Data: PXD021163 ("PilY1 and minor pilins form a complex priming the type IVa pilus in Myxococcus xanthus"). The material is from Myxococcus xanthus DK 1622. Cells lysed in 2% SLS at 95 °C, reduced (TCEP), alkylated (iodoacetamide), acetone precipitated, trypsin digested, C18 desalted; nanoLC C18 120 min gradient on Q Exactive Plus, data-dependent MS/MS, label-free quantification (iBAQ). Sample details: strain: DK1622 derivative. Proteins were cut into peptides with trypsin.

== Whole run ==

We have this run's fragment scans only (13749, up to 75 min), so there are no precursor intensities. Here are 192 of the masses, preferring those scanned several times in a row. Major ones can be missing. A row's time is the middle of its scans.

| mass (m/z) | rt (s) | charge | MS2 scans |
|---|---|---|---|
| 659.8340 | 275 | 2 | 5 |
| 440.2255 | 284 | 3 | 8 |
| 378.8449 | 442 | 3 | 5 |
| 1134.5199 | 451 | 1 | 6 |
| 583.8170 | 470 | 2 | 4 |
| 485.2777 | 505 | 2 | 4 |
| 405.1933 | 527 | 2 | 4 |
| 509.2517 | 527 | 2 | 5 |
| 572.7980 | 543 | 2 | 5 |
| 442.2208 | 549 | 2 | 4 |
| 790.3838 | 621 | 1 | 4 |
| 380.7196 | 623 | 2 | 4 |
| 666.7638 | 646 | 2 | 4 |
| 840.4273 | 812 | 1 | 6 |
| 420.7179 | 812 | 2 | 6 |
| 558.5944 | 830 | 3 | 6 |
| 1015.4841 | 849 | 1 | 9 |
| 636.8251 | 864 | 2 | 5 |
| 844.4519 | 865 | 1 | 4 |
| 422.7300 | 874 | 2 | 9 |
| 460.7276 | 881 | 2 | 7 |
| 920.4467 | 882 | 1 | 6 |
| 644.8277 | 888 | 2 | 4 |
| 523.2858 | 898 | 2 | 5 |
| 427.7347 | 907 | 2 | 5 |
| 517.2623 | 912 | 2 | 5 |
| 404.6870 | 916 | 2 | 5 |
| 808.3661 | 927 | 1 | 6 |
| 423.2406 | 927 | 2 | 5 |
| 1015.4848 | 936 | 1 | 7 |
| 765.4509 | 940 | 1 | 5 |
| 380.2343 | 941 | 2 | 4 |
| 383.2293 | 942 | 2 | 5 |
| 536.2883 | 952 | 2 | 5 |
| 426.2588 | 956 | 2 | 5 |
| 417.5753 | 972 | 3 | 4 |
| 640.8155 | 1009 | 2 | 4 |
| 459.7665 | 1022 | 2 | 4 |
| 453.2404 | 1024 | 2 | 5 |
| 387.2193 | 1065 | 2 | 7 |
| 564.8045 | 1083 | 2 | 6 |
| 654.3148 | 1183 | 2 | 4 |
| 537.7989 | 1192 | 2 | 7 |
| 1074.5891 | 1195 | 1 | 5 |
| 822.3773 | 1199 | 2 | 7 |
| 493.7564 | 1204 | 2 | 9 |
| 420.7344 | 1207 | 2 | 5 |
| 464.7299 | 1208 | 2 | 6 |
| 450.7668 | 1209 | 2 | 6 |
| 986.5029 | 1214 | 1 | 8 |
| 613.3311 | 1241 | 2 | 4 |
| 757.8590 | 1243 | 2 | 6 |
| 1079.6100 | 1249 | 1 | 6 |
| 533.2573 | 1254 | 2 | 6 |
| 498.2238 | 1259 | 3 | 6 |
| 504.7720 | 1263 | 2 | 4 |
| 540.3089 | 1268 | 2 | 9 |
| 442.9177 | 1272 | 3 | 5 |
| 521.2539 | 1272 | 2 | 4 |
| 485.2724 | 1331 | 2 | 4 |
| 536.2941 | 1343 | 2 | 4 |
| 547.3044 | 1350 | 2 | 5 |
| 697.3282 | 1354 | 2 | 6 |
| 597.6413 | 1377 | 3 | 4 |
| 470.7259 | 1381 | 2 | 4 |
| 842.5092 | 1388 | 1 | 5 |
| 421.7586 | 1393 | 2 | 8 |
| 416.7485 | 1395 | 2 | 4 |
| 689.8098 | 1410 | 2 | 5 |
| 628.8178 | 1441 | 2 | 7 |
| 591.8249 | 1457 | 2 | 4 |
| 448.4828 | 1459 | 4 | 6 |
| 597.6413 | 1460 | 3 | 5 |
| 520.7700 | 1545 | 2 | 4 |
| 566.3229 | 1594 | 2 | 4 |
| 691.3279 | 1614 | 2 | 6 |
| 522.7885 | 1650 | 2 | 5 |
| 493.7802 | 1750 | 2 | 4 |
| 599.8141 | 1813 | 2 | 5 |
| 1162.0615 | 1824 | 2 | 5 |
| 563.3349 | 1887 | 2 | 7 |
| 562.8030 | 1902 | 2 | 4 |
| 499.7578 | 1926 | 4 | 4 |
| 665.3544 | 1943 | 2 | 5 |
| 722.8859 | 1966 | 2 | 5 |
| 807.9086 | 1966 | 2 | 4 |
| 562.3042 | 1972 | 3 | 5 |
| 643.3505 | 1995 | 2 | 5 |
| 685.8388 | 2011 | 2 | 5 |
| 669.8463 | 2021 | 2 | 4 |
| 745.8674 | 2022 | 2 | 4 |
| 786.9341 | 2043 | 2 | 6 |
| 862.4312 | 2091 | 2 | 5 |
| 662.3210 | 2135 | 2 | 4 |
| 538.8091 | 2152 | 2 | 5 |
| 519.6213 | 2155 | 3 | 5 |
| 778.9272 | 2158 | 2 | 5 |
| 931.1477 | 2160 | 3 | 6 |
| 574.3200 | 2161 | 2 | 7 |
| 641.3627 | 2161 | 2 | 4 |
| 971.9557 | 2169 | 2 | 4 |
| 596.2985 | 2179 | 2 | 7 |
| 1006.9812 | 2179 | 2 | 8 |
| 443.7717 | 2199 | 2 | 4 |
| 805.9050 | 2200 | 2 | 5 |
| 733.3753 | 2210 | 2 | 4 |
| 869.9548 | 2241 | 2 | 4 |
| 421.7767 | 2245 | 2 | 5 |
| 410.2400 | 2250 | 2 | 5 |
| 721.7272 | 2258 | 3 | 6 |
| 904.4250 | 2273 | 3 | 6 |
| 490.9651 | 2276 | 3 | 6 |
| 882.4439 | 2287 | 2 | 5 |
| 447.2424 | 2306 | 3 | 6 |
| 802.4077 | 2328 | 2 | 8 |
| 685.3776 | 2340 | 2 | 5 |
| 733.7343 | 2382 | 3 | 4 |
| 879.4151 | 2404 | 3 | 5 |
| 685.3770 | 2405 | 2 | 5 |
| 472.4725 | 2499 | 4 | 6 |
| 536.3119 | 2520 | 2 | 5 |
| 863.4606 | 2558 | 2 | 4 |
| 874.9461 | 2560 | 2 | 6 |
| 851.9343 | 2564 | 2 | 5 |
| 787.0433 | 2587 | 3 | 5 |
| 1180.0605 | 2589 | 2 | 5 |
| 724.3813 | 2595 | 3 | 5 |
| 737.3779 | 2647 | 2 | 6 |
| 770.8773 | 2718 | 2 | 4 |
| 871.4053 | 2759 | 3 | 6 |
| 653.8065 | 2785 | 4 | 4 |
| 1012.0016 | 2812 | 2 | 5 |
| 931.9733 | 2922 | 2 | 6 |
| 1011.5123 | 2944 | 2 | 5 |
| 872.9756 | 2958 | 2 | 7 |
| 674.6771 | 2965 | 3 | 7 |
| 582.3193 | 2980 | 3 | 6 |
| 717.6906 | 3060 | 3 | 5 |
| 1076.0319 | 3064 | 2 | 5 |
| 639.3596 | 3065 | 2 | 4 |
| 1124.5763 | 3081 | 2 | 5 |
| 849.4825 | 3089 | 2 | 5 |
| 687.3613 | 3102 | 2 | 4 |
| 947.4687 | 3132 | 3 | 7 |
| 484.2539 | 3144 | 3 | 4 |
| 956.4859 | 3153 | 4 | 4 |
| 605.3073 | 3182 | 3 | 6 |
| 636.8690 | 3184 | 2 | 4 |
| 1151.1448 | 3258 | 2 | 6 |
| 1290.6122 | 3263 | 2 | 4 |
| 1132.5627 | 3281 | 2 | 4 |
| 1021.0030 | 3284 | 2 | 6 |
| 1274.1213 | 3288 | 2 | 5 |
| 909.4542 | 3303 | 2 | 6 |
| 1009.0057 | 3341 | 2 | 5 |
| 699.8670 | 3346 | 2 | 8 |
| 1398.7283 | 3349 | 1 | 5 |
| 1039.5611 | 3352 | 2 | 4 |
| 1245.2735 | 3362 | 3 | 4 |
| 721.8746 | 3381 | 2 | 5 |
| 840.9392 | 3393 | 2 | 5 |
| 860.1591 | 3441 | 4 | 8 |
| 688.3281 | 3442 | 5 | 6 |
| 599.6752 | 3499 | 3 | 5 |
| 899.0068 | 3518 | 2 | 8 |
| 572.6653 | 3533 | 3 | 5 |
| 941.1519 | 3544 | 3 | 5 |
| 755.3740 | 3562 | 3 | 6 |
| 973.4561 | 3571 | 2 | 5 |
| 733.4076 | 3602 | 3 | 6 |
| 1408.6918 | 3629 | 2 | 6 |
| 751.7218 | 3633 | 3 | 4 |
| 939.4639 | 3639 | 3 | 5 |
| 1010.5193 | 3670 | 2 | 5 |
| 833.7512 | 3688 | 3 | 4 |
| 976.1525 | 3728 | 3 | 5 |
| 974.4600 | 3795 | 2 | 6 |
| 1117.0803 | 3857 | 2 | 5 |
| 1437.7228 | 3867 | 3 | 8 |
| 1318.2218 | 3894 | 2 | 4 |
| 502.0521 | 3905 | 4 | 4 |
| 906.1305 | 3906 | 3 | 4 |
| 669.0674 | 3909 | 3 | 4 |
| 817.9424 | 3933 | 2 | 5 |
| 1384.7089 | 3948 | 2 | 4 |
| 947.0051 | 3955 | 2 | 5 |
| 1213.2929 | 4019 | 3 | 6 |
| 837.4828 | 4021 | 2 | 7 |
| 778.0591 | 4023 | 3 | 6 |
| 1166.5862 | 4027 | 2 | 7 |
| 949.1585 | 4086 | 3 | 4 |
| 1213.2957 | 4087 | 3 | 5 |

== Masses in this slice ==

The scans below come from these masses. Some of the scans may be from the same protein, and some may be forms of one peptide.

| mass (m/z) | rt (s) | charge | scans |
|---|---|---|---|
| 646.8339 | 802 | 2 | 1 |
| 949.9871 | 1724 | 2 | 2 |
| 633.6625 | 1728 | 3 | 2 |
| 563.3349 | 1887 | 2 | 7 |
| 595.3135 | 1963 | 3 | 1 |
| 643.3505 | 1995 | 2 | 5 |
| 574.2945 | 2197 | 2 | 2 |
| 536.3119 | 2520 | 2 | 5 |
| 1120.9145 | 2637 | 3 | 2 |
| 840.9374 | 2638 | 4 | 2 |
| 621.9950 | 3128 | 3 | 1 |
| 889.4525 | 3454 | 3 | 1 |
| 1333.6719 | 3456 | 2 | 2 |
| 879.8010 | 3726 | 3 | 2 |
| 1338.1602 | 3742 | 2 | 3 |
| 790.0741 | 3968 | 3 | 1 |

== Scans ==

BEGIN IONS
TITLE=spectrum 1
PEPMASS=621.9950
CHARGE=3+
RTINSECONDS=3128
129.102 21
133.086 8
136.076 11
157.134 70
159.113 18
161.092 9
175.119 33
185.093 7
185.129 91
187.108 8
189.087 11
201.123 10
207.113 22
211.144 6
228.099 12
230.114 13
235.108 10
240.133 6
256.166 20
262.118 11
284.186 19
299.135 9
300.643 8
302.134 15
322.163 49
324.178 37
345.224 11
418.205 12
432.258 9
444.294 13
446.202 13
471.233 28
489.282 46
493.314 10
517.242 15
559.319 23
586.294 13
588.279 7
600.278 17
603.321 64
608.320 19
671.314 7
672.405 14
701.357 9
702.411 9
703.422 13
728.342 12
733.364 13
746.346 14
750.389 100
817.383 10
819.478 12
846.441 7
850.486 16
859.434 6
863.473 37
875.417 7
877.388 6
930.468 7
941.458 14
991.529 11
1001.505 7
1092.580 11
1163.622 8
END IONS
Identified fragments: y1 (175.119); y4 (432.258); y5 (489.282); y6 (603.321); y7 (750.389); y8 (863.473); y9 (991.529); y10 (1092.580); y11 (1163.622); b2 (185.129); b3 (256.166); b8 (701.357); b11 (1001.505); y6-NH3 (586.294); y7-NH3 (733.364); y8-NH3 (846.441); a2 (157.134); internal PS (185.093); internal SL (201.123); internal TQ (230.114); internal FN (262.118); internal PSGG (299.135); internal PSGGF (446.202); internal PSGGFA (517.242)
Rank 1: ALAPSGGFATQIFNGGSLR (0.99)
Protein: TonB-dependent receptor (MXAN_4746, Q1D365)
Likely interfering peptide: SVDISESSNEFLDVVAR (3+, m/z 622.97): b2 (187.108); b3 (302.134); y3 (345.224); y4 (444.294); y5 (559.319); y6 (672.405); y7 (819.478)

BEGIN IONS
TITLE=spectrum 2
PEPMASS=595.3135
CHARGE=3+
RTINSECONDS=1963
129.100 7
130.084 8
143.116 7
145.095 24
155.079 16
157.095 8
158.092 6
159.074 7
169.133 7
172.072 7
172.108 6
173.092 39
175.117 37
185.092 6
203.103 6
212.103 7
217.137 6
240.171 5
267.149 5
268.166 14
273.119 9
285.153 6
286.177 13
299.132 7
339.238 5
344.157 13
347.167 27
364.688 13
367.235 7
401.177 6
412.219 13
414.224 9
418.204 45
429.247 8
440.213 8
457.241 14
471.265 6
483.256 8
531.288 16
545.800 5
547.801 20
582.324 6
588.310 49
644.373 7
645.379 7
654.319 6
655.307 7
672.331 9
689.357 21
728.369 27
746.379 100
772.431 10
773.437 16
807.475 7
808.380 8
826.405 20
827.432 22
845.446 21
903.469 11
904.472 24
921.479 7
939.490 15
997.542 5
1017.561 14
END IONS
Identified fragments: y1 (175.117); y3 (347.167); y4 (418.204); y5 (531.288); y6 (588.310); y7 (689.357); y8 (746.379); y9 (845.446); b2 (173.092); b4 (344.157); b5 (457.241); b8 (672.331); b10 (826.405); b11 (939.490); y1-NH3 (158.092); y2-NH3 (273.119); y4-NH3 (401.177); y8-H2O (728.369); y8-H2O 2+ (364.688); y9-H2O (827.432); y9-H2O 2+ (414.224); y11-H2O (997.542); y12-H2O 2+ (547.801); b2-H2O (155.079); b3-H2O (212.103); b5-NH3 (440.213); b8-H2O (654.319); b8-NH3 (655.307); b11-H2O (921.479); a2 (145.095); a5 (429.247); internal GN (172.072); internal SP (185.092); internal PGL (268.166); internal PGLV (367.235)
Rank 1: ATGNIAGSPGLVGTGIAGDR (0.99)
Protein: TonB-dependent receptor (MXAN_4746, Q1D365)
Likely interfering peptide: TALMQNELIR (2+, m/z 594.82): b3 (286.177); y5 (644.373); y6 (772.431); y7 (903.469)

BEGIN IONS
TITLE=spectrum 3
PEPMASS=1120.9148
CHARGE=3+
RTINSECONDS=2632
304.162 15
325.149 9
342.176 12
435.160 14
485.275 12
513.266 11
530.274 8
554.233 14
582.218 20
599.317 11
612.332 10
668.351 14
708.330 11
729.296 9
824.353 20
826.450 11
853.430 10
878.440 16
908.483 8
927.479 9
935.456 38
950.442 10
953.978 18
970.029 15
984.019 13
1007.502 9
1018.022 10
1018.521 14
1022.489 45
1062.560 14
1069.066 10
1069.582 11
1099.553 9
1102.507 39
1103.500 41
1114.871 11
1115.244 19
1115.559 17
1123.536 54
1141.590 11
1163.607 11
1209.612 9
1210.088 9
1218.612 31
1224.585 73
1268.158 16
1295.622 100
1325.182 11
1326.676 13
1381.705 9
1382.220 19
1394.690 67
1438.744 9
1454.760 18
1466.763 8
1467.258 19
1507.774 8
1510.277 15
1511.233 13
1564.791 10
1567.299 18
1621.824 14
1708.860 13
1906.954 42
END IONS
Identified fragments: y2 (304.162); y5 (708.330); y7 (878.440); y8 (935.456); y9 (1022.489); y10 (1123.536); y11 (1224.585); y12 (1295.622); y13 (1394.690); y14 (1507.774); y15 (1564.791); y16 (1621.824); y17 (1708.860); y19 (1906.954); y19 2+ (953.978); y20 2+ (1018.022); y21 2+ (1099.553); y23 2+ (1218.612); y24 2+ (1268.158); y26 2+ (1381.705); y28 2+ (1466.763); y29 2+ (1510.277); y30 2+ (1567.299); b3 (342.176); b6 (599.317); b8 (826.450); b10 (1062.560); b11 (1163.607); b12 (1326.676); b13 (1454.760); b18 2+ (927.479); b19 2+ (984.019); b21 2+ (1069.066); y23-H2O 2+ (1209.612); y23-NH3 2+ (1210.088); b3-NH3 (325.149); b9-NH3 (908.483); b28-H2O 2+ (1382.220); precursor-NH3 3+ (1115.244); internal PTSGGI (513.266); internal HTYK (530.274); y20 2+ M+1 (1018.521); y28 2+ M+1 (1467.258)
Rank 1: NLNSGLNLVHTYKPTSGGIVATTSGGLQFEER (0.99)
Protein: TonB-dependent receptor (MXAN_4746, Q1D365)

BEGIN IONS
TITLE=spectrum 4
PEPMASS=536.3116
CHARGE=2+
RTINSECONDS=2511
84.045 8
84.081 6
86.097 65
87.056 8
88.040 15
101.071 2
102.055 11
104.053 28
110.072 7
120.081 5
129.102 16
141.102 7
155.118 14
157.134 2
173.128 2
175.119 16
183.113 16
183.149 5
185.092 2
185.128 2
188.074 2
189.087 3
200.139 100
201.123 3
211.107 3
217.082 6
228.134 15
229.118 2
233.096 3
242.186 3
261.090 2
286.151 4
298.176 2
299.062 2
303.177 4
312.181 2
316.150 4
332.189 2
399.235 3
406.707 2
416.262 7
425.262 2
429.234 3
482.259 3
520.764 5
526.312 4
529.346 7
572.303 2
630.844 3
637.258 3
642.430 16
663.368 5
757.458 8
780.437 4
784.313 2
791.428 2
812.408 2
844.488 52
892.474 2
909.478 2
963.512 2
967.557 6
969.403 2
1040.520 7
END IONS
Identified fragments: y1 (175.119); y2 (303.177); y3 (416.262); y4 (529.346); y5 (642.430); y6 (757.458); y7 (844.488); b2 (228.134); y2-NH3 (286.151); y3-NH3 (399.235); b2-NH3 (211.107); a1 (87.056); a2 (200.139); internal IS-CO (173.128); internal IS-H2O (183.113); internal IS (201.123); internal DL (229.118); internal ISD (316.150); internal ISDL (429.234); immonium Q-NH3 (84.045); immonium L/I (86.097); immonium D (88.040); immonium Q (101.071)
Rank 1: NISDLLLQR (0.99)
Protein: TonB-dependent receptor (MXAN_4746, Q1D365)
Likely interfering peptide: MENRPLALDMPLSELKNPSIATQHTLHR (6+, m/z 536.28): b2 (261.090); y3 (425.262); y4 (526.312); y5 (663.368); y6 (791.428); b7 (812.408); y7 (892.474); y8 (963.512); b9 (1040.520)

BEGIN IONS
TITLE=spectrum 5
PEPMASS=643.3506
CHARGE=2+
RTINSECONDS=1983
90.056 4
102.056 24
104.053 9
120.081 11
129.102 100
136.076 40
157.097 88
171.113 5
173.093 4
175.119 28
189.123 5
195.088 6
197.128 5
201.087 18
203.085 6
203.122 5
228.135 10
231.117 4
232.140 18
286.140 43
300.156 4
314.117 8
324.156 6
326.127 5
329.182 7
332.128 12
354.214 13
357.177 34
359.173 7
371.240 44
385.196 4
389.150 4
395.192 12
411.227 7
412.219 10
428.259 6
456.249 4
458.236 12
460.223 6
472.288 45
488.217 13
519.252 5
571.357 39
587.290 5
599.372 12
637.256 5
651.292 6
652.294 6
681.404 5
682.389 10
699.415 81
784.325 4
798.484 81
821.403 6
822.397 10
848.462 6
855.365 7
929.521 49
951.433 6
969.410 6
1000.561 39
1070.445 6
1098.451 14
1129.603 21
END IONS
Identified fragments: y1 (175.119); y3 (371.240); y4 (472.288); y5 (571.357); y6 (699.415); y7 (798.484); y8 (929.521); y9 (1000.561); y10 (1129.603); b2 (157.097); b3 (286.140); b4 (357.177); b5 (488.217); b6 (587.290); y3-NH3 (354.214); y6-H2O (681.404); y6-NH3 (682.389); a2 (129.102); a4 (329.182); a5 (460.223); internal EA-CO (173.093); internal PV (197.128); internal EA (201.087); internal AM (203.085); internal MV-CO (203.122); internal VQ (228.135); internal MV (231.117); internal VEA (300.156); internal EAM-H2O (314.117); internal EAM (332.128); internal MVQ (359.173); immonium E (102.056); immonium M (104.053)
Rank 1: GVEAMVQVTPVR (0.99)
Protein: TonB-dependent receptor (MXAN_4746, Q1D365)

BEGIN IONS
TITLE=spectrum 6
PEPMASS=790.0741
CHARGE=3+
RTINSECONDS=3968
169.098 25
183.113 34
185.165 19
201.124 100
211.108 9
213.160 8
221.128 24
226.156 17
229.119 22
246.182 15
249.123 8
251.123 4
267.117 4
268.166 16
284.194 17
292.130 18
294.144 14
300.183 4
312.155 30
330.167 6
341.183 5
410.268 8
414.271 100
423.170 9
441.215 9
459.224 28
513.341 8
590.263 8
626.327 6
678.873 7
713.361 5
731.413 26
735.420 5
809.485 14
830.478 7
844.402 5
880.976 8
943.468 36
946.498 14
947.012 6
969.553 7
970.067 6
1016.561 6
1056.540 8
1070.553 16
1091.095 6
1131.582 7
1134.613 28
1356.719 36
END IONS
Identified fragments: y2 (246.182); y4 (414.271); y5 (513.341); y7 (731.413); y8 (830.478); y9 (1016.561); y10 (1131.582); y12 2+ (678.873); y13 2+ (735.420); y15 2+ (880.976); y16 2+ (946.498); y18 2+ (1070.553); b2 (229.119); b3 (330.167); b2-H2O (211.108); b3-H2O (312.155); b4-H2O (459.224); b5-H2O (590.263); a2 (201.124); internal PA (169.098); internal TF-CO (221.128); internal PK (226.156); internal TF (249.123); internal VPA (268.166); internal YQ (292.130); internal PKD (341.183); internal MYQ (423.170); internal PKDWV (626.327); internal PKDWVS (713.361)
Rank 1: EVTFMYQLPKDWVSMVPAVK (0.99)
Protein: TonB-dependent receptor (MXAN_4746, Q1D365)

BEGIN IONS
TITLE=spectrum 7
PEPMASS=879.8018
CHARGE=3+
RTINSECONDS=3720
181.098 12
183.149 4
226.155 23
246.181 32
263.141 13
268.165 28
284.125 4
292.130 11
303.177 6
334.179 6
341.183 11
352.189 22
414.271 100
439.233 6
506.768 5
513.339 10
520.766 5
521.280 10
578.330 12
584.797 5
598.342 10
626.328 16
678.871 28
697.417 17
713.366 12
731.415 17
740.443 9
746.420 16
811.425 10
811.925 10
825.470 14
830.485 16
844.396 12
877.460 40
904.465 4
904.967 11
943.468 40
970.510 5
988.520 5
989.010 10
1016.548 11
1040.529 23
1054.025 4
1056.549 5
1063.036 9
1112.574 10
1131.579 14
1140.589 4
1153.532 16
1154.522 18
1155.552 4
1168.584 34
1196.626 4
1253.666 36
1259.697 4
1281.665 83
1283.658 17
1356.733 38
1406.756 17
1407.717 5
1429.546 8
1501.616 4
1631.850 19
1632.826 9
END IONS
Compared with scan 6, the neutral mass is about 269.18 Da heavier. Shared peaks include that scan's y2, y4, y5, y7, y8, y10 and y12 2+.
Identified fragments: y2 (246.181); y4 (414.271); y5 (513.339); y7 (731.415); y8 (830.485); y10 (1131.579); y12 (1356.733); y12 2+ (678.871); b6 (746.420); b7 (877.460); b7 2+ (439.233); b8 (1040.529); b8 2+ (520.766); b9 (1168.584); b9 2+ (584.797); b10 (1281.665); b13 2+ (811.425); b14 2+ (904.465); b17 2+ (1063.036); b18 2+ (1112.574); b16-NH3 2+ (989.010); b17-H2O 2+ (1054.025); a9 (1140.589); a10 (1253.666); internal PK (226.155); internal VPA (268.165); internal YQ (292.130); internal PKD (341.183); internal PKDWV (626.328); internal PKDWVS (713.366); b13 2+ M+1 (811.925)
Rank 1: LREVTFMYQLPKDWVSMVPAVK (0.99)
Protein: TonB-dependent receptor (MXAN_4746, Q1D365)

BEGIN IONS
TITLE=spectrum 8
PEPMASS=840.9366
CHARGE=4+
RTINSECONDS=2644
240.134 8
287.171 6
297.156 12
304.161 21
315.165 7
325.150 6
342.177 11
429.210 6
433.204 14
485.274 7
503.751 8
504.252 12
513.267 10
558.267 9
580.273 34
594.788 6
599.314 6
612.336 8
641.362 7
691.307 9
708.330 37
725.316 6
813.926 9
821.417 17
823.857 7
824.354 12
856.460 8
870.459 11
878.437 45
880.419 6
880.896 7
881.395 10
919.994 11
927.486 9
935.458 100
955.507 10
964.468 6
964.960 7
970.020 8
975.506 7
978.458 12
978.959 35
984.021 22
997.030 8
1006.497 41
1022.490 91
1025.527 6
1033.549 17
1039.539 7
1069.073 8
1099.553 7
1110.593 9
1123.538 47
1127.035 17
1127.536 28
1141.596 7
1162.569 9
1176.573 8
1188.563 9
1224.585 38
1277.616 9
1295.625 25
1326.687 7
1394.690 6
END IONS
The same neutral mass as scan 3, in a different charge state and at about the same time. Recurring here: that scan's y7, y8, y9, y10, y11, y12, y13 and y21 2+.
Identified fragments: y2 (304.161); y3 (433.204); y4 (580.273); y5 (708.330); y6 (821.417); y7 (878.437); y8 (935.458); y9 (1022.490); y10 (1123.538); y11 (1224.585); y12 (1295.625); y13 (1394.690); y21 2+ (1099.553); b3 (342.177); b4 (429.210); b6 (599.314); b12 (1326.687); b16 2+ (870.459); b18 2+ (927.486); b19 2+ (984.021); b20 2+ (1033.549); b21 2+ (1069.073); y5-NH3 (691.307); y12-H2O (1277.616); b3-NH3 (325.150); b19-NH3 2+ (975.506); b22-H2O 2+ (1110.593); internal LNS-H2O (297.156); internal LNS (315.165); internal PTSGGI (513.267)
Rank 1: NLNSGLNLVHTYKPTSGGIVATTSGGLQFEER (0.99)
Protein: TonB-dependent receptor (MXAN_4746, Q1D365)

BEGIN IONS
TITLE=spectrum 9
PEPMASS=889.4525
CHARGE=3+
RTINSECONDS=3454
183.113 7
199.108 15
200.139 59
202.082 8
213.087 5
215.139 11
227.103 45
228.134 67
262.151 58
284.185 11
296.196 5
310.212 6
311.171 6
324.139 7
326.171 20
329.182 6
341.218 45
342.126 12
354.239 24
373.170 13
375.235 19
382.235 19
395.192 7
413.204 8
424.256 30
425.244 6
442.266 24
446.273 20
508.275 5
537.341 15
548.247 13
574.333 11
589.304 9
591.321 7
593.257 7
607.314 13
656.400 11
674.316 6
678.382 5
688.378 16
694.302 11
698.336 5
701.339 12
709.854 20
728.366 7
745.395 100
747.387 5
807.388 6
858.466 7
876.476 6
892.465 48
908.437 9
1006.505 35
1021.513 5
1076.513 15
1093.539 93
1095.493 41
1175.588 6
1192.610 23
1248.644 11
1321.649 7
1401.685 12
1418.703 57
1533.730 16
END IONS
Identified fragments: y2 (262.151); y3 (375.235); y4 (446.273); y5 (574.333); y6 (688.378); y7 (745.395); y8 (892.465); y9 (1006.505); y10 (1093.539); y11 (1192.610); y12 (1321.649); y13 (1418.703); y13 2+ (709.854); y14 (1533.730); b2 (228.134); b3 (341.218); b4 (442.266); b6 (656.400); b8 (876.476); b12 (1248.644); y7-NH3 (728.366); y10-NH3 (1076.513); y11-NH3 (1175.588); y13-NH3 (1401.685); y13-NH3 2+ (701.339); b4-H2O (424.256); b4-NH3 (425.244); b5-H2O (537.341); b8-H2O (858.466); a2 (200.139); internal PE-CO (199.108); internal SN (202.082); internal DP (213.087); internal IT (215.139); internal PE (227.103); internal LDP (326.171); internal SGLD (373.170); internal PEVS (413.204); internal PEVSNF (674.316)
Rank 1: NLITLTGYSGLDPEVSNFGNQAISR (0.99)
Protein: TonB-dependent receptor (MXAN_4746, Q1D365)

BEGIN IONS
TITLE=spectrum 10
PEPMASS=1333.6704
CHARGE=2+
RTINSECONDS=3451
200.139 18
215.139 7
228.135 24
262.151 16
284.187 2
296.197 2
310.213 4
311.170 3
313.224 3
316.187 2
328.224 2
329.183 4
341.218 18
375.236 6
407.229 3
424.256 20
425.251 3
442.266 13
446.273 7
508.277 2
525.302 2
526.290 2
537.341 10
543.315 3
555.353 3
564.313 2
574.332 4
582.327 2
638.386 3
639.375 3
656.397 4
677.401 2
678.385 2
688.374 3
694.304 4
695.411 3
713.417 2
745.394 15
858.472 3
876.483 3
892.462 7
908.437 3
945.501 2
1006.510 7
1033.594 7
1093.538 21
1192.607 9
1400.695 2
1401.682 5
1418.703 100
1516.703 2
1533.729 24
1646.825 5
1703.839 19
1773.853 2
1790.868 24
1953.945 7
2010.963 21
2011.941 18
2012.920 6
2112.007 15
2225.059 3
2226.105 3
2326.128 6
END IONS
Same neutral mass as scan 9, in a different charge state and at about the same time. The peaks in common include that scan's y6, y7, y8, y9, y10, y11, y13 and y14.
Identified fragments: y2 (262.151); y3 (375.236); y4 (446.273); y5 (574.332); y6 (688.374); y7 (745.394); y8 (892.462); y9 (1006.510); y10 (1093.538); y11 (1192.607); y13 (1418.703); y14 (1533.729); y15 (1646.825); y16 (1703.839); y17 (1790.868); y18 (1953.945); y19 (2010.963); y20 (2112.007); y22 (2326.128); b2 (228.135); b3 (341.218); b4 (442.266); b5 (555.353); b6 (656.397); b7 (713.417); b8 (876.483); y13-H2O (1400.695); y13-NH3 (1401.682); y14-NH3 (1516.703); y17-NH3 (1773.853); b4-H2O (424.256); b5-H2O (537.341); b6-H2O (638.386); b6-NH3 (639.375); b7-H2O (695.411); b8-H2O (858.472); b9-H2O (945.501); a2 (200.139); a3 (313.224); internal IT (215.139); internal LIT-H2O (310.213); internal TLT (316.187); internal LIT (328.224)
Rank 1: NLITLTGYSGLDPEVSNFGNQAISR (0.99)
Protein: TonB-dependent receptor (MXAN_4746, Q1D365)

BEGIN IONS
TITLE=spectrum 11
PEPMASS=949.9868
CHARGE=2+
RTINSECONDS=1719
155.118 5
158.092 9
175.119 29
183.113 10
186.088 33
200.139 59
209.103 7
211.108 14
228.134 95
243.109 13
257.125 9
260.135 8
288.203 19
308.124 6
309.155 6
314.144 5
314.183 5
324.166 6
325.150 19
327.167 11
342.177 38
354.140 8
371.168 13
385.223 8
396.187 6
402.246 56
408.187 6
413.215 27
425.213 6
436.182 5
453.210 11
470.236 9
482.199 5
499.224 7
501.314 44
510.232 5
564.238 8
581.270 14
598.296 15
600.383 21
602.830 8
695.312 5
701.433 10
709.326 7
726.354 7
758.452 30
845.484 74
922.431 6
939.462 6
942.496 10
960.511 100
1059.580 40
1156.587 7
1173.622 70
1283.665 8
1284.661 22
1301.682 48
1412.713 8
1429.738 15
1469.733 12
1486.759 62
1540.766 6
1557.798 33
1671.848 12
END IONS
Identified fragments: y1 (175.119); y2 (288.203); y3 (402.246); y4 (501.314); y5 (600.383); y6 (701.433); y7 (758.452); y8 (845.484); y9 (960.511); y10 (1059.580); y11 (1173.622); y12 (1301.682); y13 (1429.738); y14 (1486.759); y15 (1557.798); y16 (1671.848); b2 (228.134); b3 (342.177); b4 (413.215); b5 (470.236); b6 (598.296); b7 (726.354); b9 (939.462); y1-NH3 (158.092); y3-NH3 (385.223); y9-H2O (942.496); y11-NH3 (1156.587); y12-H2O (1283.665); y12-NH3 (1284.661); y13-NH3 (1412.713); y14-NH3 (1469.733); y15-NH3 (1540.766); b2-NH3 (211.108); b3-H2O (324.166); b3-NH3 (325.150); b4-NH3 (396.187); b5-NH3 (453.210); b6-NH3 (581.270); b7-NH3 (709.326); b9-NH3 (922.431); a2 (200.139); a3 (314.183); internal NA (186.088); internal QN (243.109); internal QQ (257.125); internal GQQ (314.144); internal QQN (371.168)
Rank 1: NLNAGQQNVDSGTVVNLR (0.99)
Protein: TonB-dependent receptor (MXAN_4746, Q1D365)

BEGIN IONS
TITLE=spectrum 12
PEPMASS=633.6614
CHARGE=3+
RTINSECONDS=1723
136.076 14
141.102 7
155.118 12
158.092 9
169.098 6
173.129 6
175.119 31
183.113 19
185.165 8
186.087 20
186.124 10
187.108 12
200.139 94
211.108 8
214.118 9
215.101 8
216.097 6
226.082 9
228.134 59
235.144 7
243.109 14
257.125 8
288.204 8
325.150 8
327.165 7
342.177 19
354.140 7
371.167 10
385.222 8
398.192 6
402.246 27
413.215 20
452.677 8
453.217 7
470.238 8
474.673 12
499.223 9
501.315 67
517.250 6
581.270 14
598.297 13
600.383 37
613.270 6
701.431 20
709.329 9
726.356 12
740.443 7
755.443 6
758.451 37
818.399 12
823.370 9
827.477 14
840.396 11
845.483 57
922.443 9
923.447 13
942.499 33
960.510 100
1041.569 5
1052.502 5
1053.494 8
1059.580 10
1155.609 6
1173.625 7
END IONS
The same neutral mass as scan 11, in a different charge state and at about the same time. Shared peaks include that scan's y4, y5, y6, y7, y8, y9, y10 and y11.
Identified fragments: y1 (175.119); y2 (288.204); y3 (402.246); y4 (501.315); y5 (600.383); y6 (701.431); y7 (758.451); y8 (845.483); y9 (960.510); y10 (1059.580); y11 (1173.625); b2 (228.134); b3 (342.177); b4 (413.215); b5 (470.238); b6 (598.297); b7 (726.356); b8 (840.396); y1-NH3 (158.092); y3-NH3 (385.222); y7-H2O (740.443); y8-H2O (827.477); y9-H2O (942.499); y10-H2O (1041.569); y11-H2O (1155.609); b2-NH3 (211.108); b3-NH3 (325.150); b6-NH3 (581.270); b7-NH3 (709.329); b8-NH3 (823.370); b9-NH3 (922.443); a2 (200.139); internal NA (186.087); internal NV-CO (186.124); internal VD-CO (187.108); internal NV (214.118); internal VD (215.101); internal QN (243.109); internal QQ (257.125); internal QQN (371.167)
Rank 1: NLNAGQQNVDSGTVVNLR (0.99)
Protein: TonB-dependent receptor (MXAN_4746, Q1D365)

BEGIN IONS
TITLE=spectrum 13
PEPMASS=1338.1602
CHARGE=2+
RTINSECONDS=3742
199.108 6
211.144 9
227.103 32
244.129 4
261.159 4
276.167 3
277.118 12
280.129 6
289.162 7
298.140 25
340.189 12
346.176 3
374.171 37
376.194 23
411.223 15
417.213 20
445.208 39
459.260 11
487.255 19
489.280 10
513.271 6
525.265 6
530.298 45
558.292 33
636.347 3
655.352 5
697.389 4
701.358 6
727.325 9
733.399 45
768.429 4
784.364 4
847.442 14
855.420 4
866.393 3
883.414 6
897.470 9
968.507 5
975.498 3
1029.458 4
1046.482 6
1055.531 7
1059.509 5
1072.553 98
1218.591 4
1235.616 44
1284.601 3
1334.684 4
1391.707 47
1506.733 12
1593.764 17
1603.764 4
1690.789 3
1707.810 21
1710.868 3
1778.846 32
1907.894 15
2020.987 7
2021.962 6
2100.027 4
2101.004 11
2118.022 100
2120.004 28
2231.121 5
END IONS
Identified fragments: y2 (289.162); y3 (376.194); y4 (489.280); y5 (636.347); y6 (733.399); y7 (847.442); y8 (975.498); y9 (1072.553); y10 (1235.616); y11 (1334.684); y12 (1391.707); y13 (1506.733); y14 (1593.764); y15 (1707.810); y16 (1778.846); y17 (1907.894); y18 (2020.987); y19 (2118.022); y19 2+ (1059.509); y20 (2231.121); b3 (298.140); b4 (445.208); b5 (558.292); b7 (768.429); b8 (897.470); b9 (968.507); b12 (1284.601); b15 (1603.764); y9-NH3 (1055.531); y10-NH3 (1218.591); y15-NH3 (1690.789); y19-H2O (2100.027); y19-NH3 (2101.004); b3-H2O (280.129); b19-H2O (2021.962); a4 (417.213); a5 (530.298); internal PE-CO (199.108); internal LP (211.144); internal PE (227.103); internal FL (261.159); internal EF (277.118); internal PLE (340.189); internal PEF (374.171); internal PLEA (411.223); internal PEFL (487.255); internal PLEAN (525.265); internal PEFLPL (697.389)
Rank 1: APEFLPLEANSDGVYPQNPFLSNR (0.99)
Protein: TonB-dependent receptor (MXAN_4746, Q1D365)

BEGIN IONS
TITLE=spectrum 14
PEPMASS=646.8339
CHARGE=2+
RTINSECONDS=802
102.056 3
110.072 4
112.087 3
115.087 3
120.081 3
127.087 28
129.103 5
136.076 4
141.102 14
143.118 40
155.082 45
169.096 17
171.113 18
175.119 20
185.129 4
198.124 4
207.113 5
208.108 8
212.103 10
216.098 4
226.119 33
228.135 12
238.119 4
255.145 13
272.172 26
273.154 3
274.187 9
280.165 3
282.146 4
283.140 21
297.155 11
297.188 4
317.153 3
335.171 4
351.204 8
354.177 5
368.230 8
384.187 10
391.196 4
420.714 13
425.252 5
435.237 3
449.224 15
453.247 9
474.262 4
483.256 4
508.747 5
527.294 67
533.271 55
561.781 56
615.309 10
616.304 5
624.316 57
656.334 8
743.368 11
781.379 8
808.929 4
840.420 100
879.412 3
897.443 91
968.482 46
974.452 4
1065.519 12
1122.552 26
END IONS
Identified fragments: y1 (175.119); y2 (272.172); y5 (527.294); y6 (656.334); y7 (743.368); y8 (840.420); y8 2+ (420.714); y9 (897.443); y9 2+ (449.224); y10 (968.482); y11 2+ (533.271); y12 (1122.552); y12 2+ (561.781); b2 (171.113); b3 (228.135); b6 (453.247); y2-NH3 (255.145); b6-H2O (435.237); a2 (143.118); a6 (425.252); internal GP-CO (127.087); internal PA-CO (141.102); internal GP (155.082); internal PA (169.096); internal GPA (226.119); internal GPAG (283.140); immonium E (102.056); immonium R-NH3 (112.087)
Rank 1: AVGPAGPSEPSAPR (0.99)
Protein: LysM domain protein (MXAN_2062, Q1DAN2)

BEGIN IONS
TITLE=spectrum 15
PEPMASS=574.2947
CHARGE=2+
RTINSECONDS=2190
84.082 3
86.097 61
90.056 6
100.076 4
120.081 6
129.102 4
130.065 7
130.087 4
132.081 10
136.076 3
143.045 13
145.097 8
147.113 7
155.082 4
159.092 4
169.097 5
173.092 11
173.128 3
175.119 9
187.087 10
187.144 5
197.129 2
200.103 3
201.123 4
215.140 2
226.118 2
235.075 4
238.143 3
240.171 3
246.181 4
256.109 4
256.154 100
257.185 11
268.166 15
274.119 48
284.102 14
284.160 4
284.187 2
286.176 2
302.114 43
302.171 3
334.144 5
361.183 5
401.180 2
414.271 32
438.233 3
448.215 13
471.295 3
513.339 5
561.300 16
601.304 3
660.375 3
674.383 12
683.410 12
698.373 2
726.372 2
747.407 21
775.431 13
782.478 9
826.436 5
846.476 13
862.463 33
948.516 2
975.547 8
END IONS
Against scan 6, the neutral mass is about 1220.63 Da lighter. Shared peaks include that scan's y2, y4 and y5.
Identified fragments: y1 (147.113); y2 (246.181); y4 (414.271); y5 (513.339); y6 (660.375); y7 (747.407); y8 (846.476); b2 (302.114); b3 (401.180); y1-H2O (129.102); y1-NH3 (130.087); y7-CH4SO (683.410); y8-CH4SO (782.478); b2-H2O (284.102); a2 (274.119); internal VPA (268.166); internal VSM(+15.99) (334.144); immonium K-NH3 (84.082); immonium W (159.092)
Rank 1: DWVSM(+15.99)VPAVK (0.99)
Protein: TonB-dependent receptor (MXAN_4746, Q1D365)
Likely interfering peptide: ATISTLLSGER (2+, m/z 574.32): b2 (173.092); y1 (175.119); b3 (286.176); y3 (361.183); y4 (448.215); y5 (561.300); y6 (674.383); y7 (775.431); y8 (862.463); y9 (975.547)

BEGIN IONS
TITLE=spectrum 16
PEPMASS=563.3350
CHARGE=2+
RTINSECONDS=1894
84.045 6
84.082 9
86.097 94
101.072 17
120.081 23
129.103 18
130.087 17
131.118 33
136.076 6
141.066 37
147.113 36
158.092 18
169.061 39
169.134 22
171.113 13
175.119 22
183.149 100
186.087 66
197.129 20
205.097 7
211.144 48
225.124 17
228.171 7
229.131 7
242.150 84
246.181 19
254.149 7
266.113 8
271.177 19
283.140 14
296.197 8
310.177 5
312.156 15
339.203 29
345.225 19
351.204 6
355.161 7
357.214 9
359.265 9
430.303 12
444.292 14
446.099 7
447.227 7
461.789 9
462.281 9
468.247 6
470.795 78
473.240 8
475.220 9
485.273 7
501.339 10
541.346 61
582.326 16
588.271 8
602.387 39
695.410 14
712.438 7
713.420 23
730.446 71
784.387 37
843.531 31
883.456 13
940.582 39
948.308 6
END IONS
Identified fragments: y1 (147.113); y2 (246.181); y3 (359.265); y4 (430.303); y5 (501.339); y6 (602.387); y7 (730.446); y8 (843.531); y9 (940.582); y9 2+ (470.795); b2 (186.087); b3 (283.140); y1-H2O (129.103); y1-NH3 (130.087); y2-H2O (228.171); y7-H2O (712.438); y7-NH3 (713.420); y7-NH3 2+ (357.214); y9-H2O 2+ (461.789); y9-NH3 2+ (462.281); b2-NH3 (169.061); b3-NH3 (266.113); a2 (158.092); internal PL-CO (183.149); internal PL (211.144); internal PLQ (339.203); internal PLQTAA (582.326); immonium Q-NH3 (84.045); immonium K-NH3 (84.082); immonium L/I (86.097); immonium Q (101.072)
Rank 1: ANPLQTAALVK (0.99)
Protein: TonB-dependent receptor (MXAN_4746, Q1D365)
Likely interfering peptide: LQVPVDYYK (2+, m/z 562.80): b2 (242.150); y2 (310.177); y3 (473.240); y4 (588.271); y6 (784.387); y7 (883.456)

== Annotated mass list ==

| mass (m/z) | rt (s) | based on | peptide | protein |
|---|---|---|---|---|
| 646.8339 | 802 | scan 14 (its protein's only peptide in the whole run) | AVGPAGPSEPSAPR | LysM domain protein (Q1DAN2) (rests on one peptide) |
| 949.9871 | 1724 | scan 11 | NLNAGQQNVDSGTVVNLR | TonB-dependent receptor (Q1D365) |
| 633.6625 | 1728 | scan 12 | NLNAGQQNVDSGTVVNLR | TonB-dependent receptor (Q1D365) |
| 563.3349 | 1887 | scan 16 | ANPLQTAALVK | TonB-dependent receptor (Q1D365) |
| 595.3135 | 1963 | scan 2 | ATGNIAGSPGLVGTGIAGDR | TonB-dependent receptor (Q1D365) |
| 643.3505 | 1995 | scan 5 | GVEAMVQVTPVR | TonB-dependent receptor (Q1D365) |
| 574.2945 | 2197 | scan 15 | DWVSM(+15.99)VPAVK | TonB-dependent receptor (Q1D365) |
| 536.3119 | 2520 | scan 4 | NISDLLLQR | TonB-dependent receptor (Q1D365) |
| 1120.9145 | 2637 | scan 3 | NLNSGLNLVHTYKPTSGGIVATTSGGLQFEER | TonB-dependent receptor (Q1D365) |
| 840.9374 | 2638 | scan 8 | NLNSGLNLVHTYKPTSGGIVATTSGGLQFEER | TonB-dependent receptor (Q1D365) |
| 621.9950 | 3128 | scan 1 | ALAPSGGFATQIFNGGSLR | TonB-dependent receptor (Q1D365) |
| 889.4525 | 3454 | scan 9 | NLITLTGYSGLDPEVSNFGNQAISR | TonB-dependent receptor (Q1D365) |
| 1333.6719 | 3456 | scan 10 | NLITLTGYSGLDPEVSNFGNQAISR | TonB-dependent receptor (Q1D365) |
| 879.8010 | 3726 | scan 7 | LREVTFMYQLPKDWVSMVPAVK | TonB-dependent receptor (Q1D365) |
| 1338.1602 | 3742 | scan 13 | APEFLPLEANSDGVYPQNPFLSNR | TonB-dependent receptor (Q1D365) |
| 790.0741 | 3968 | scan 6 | EVTFMYQLPKDWVSMVPAVK | TonB-dependent receptor (Q1D365) |

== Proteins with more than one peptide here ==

- Scans 1, 2, 3, 4, 5, 6, 7, 8, 9, 10, 11, 12, 13, 15 and 16: 12 peptides of TonB-dependent receptor (MXAN_4746, Q1D365). These scans cover residues 389-423, 494-525, 536-553, 643-662, 695-722, 725-736, 880-901 and 911-935 of its 956 residues.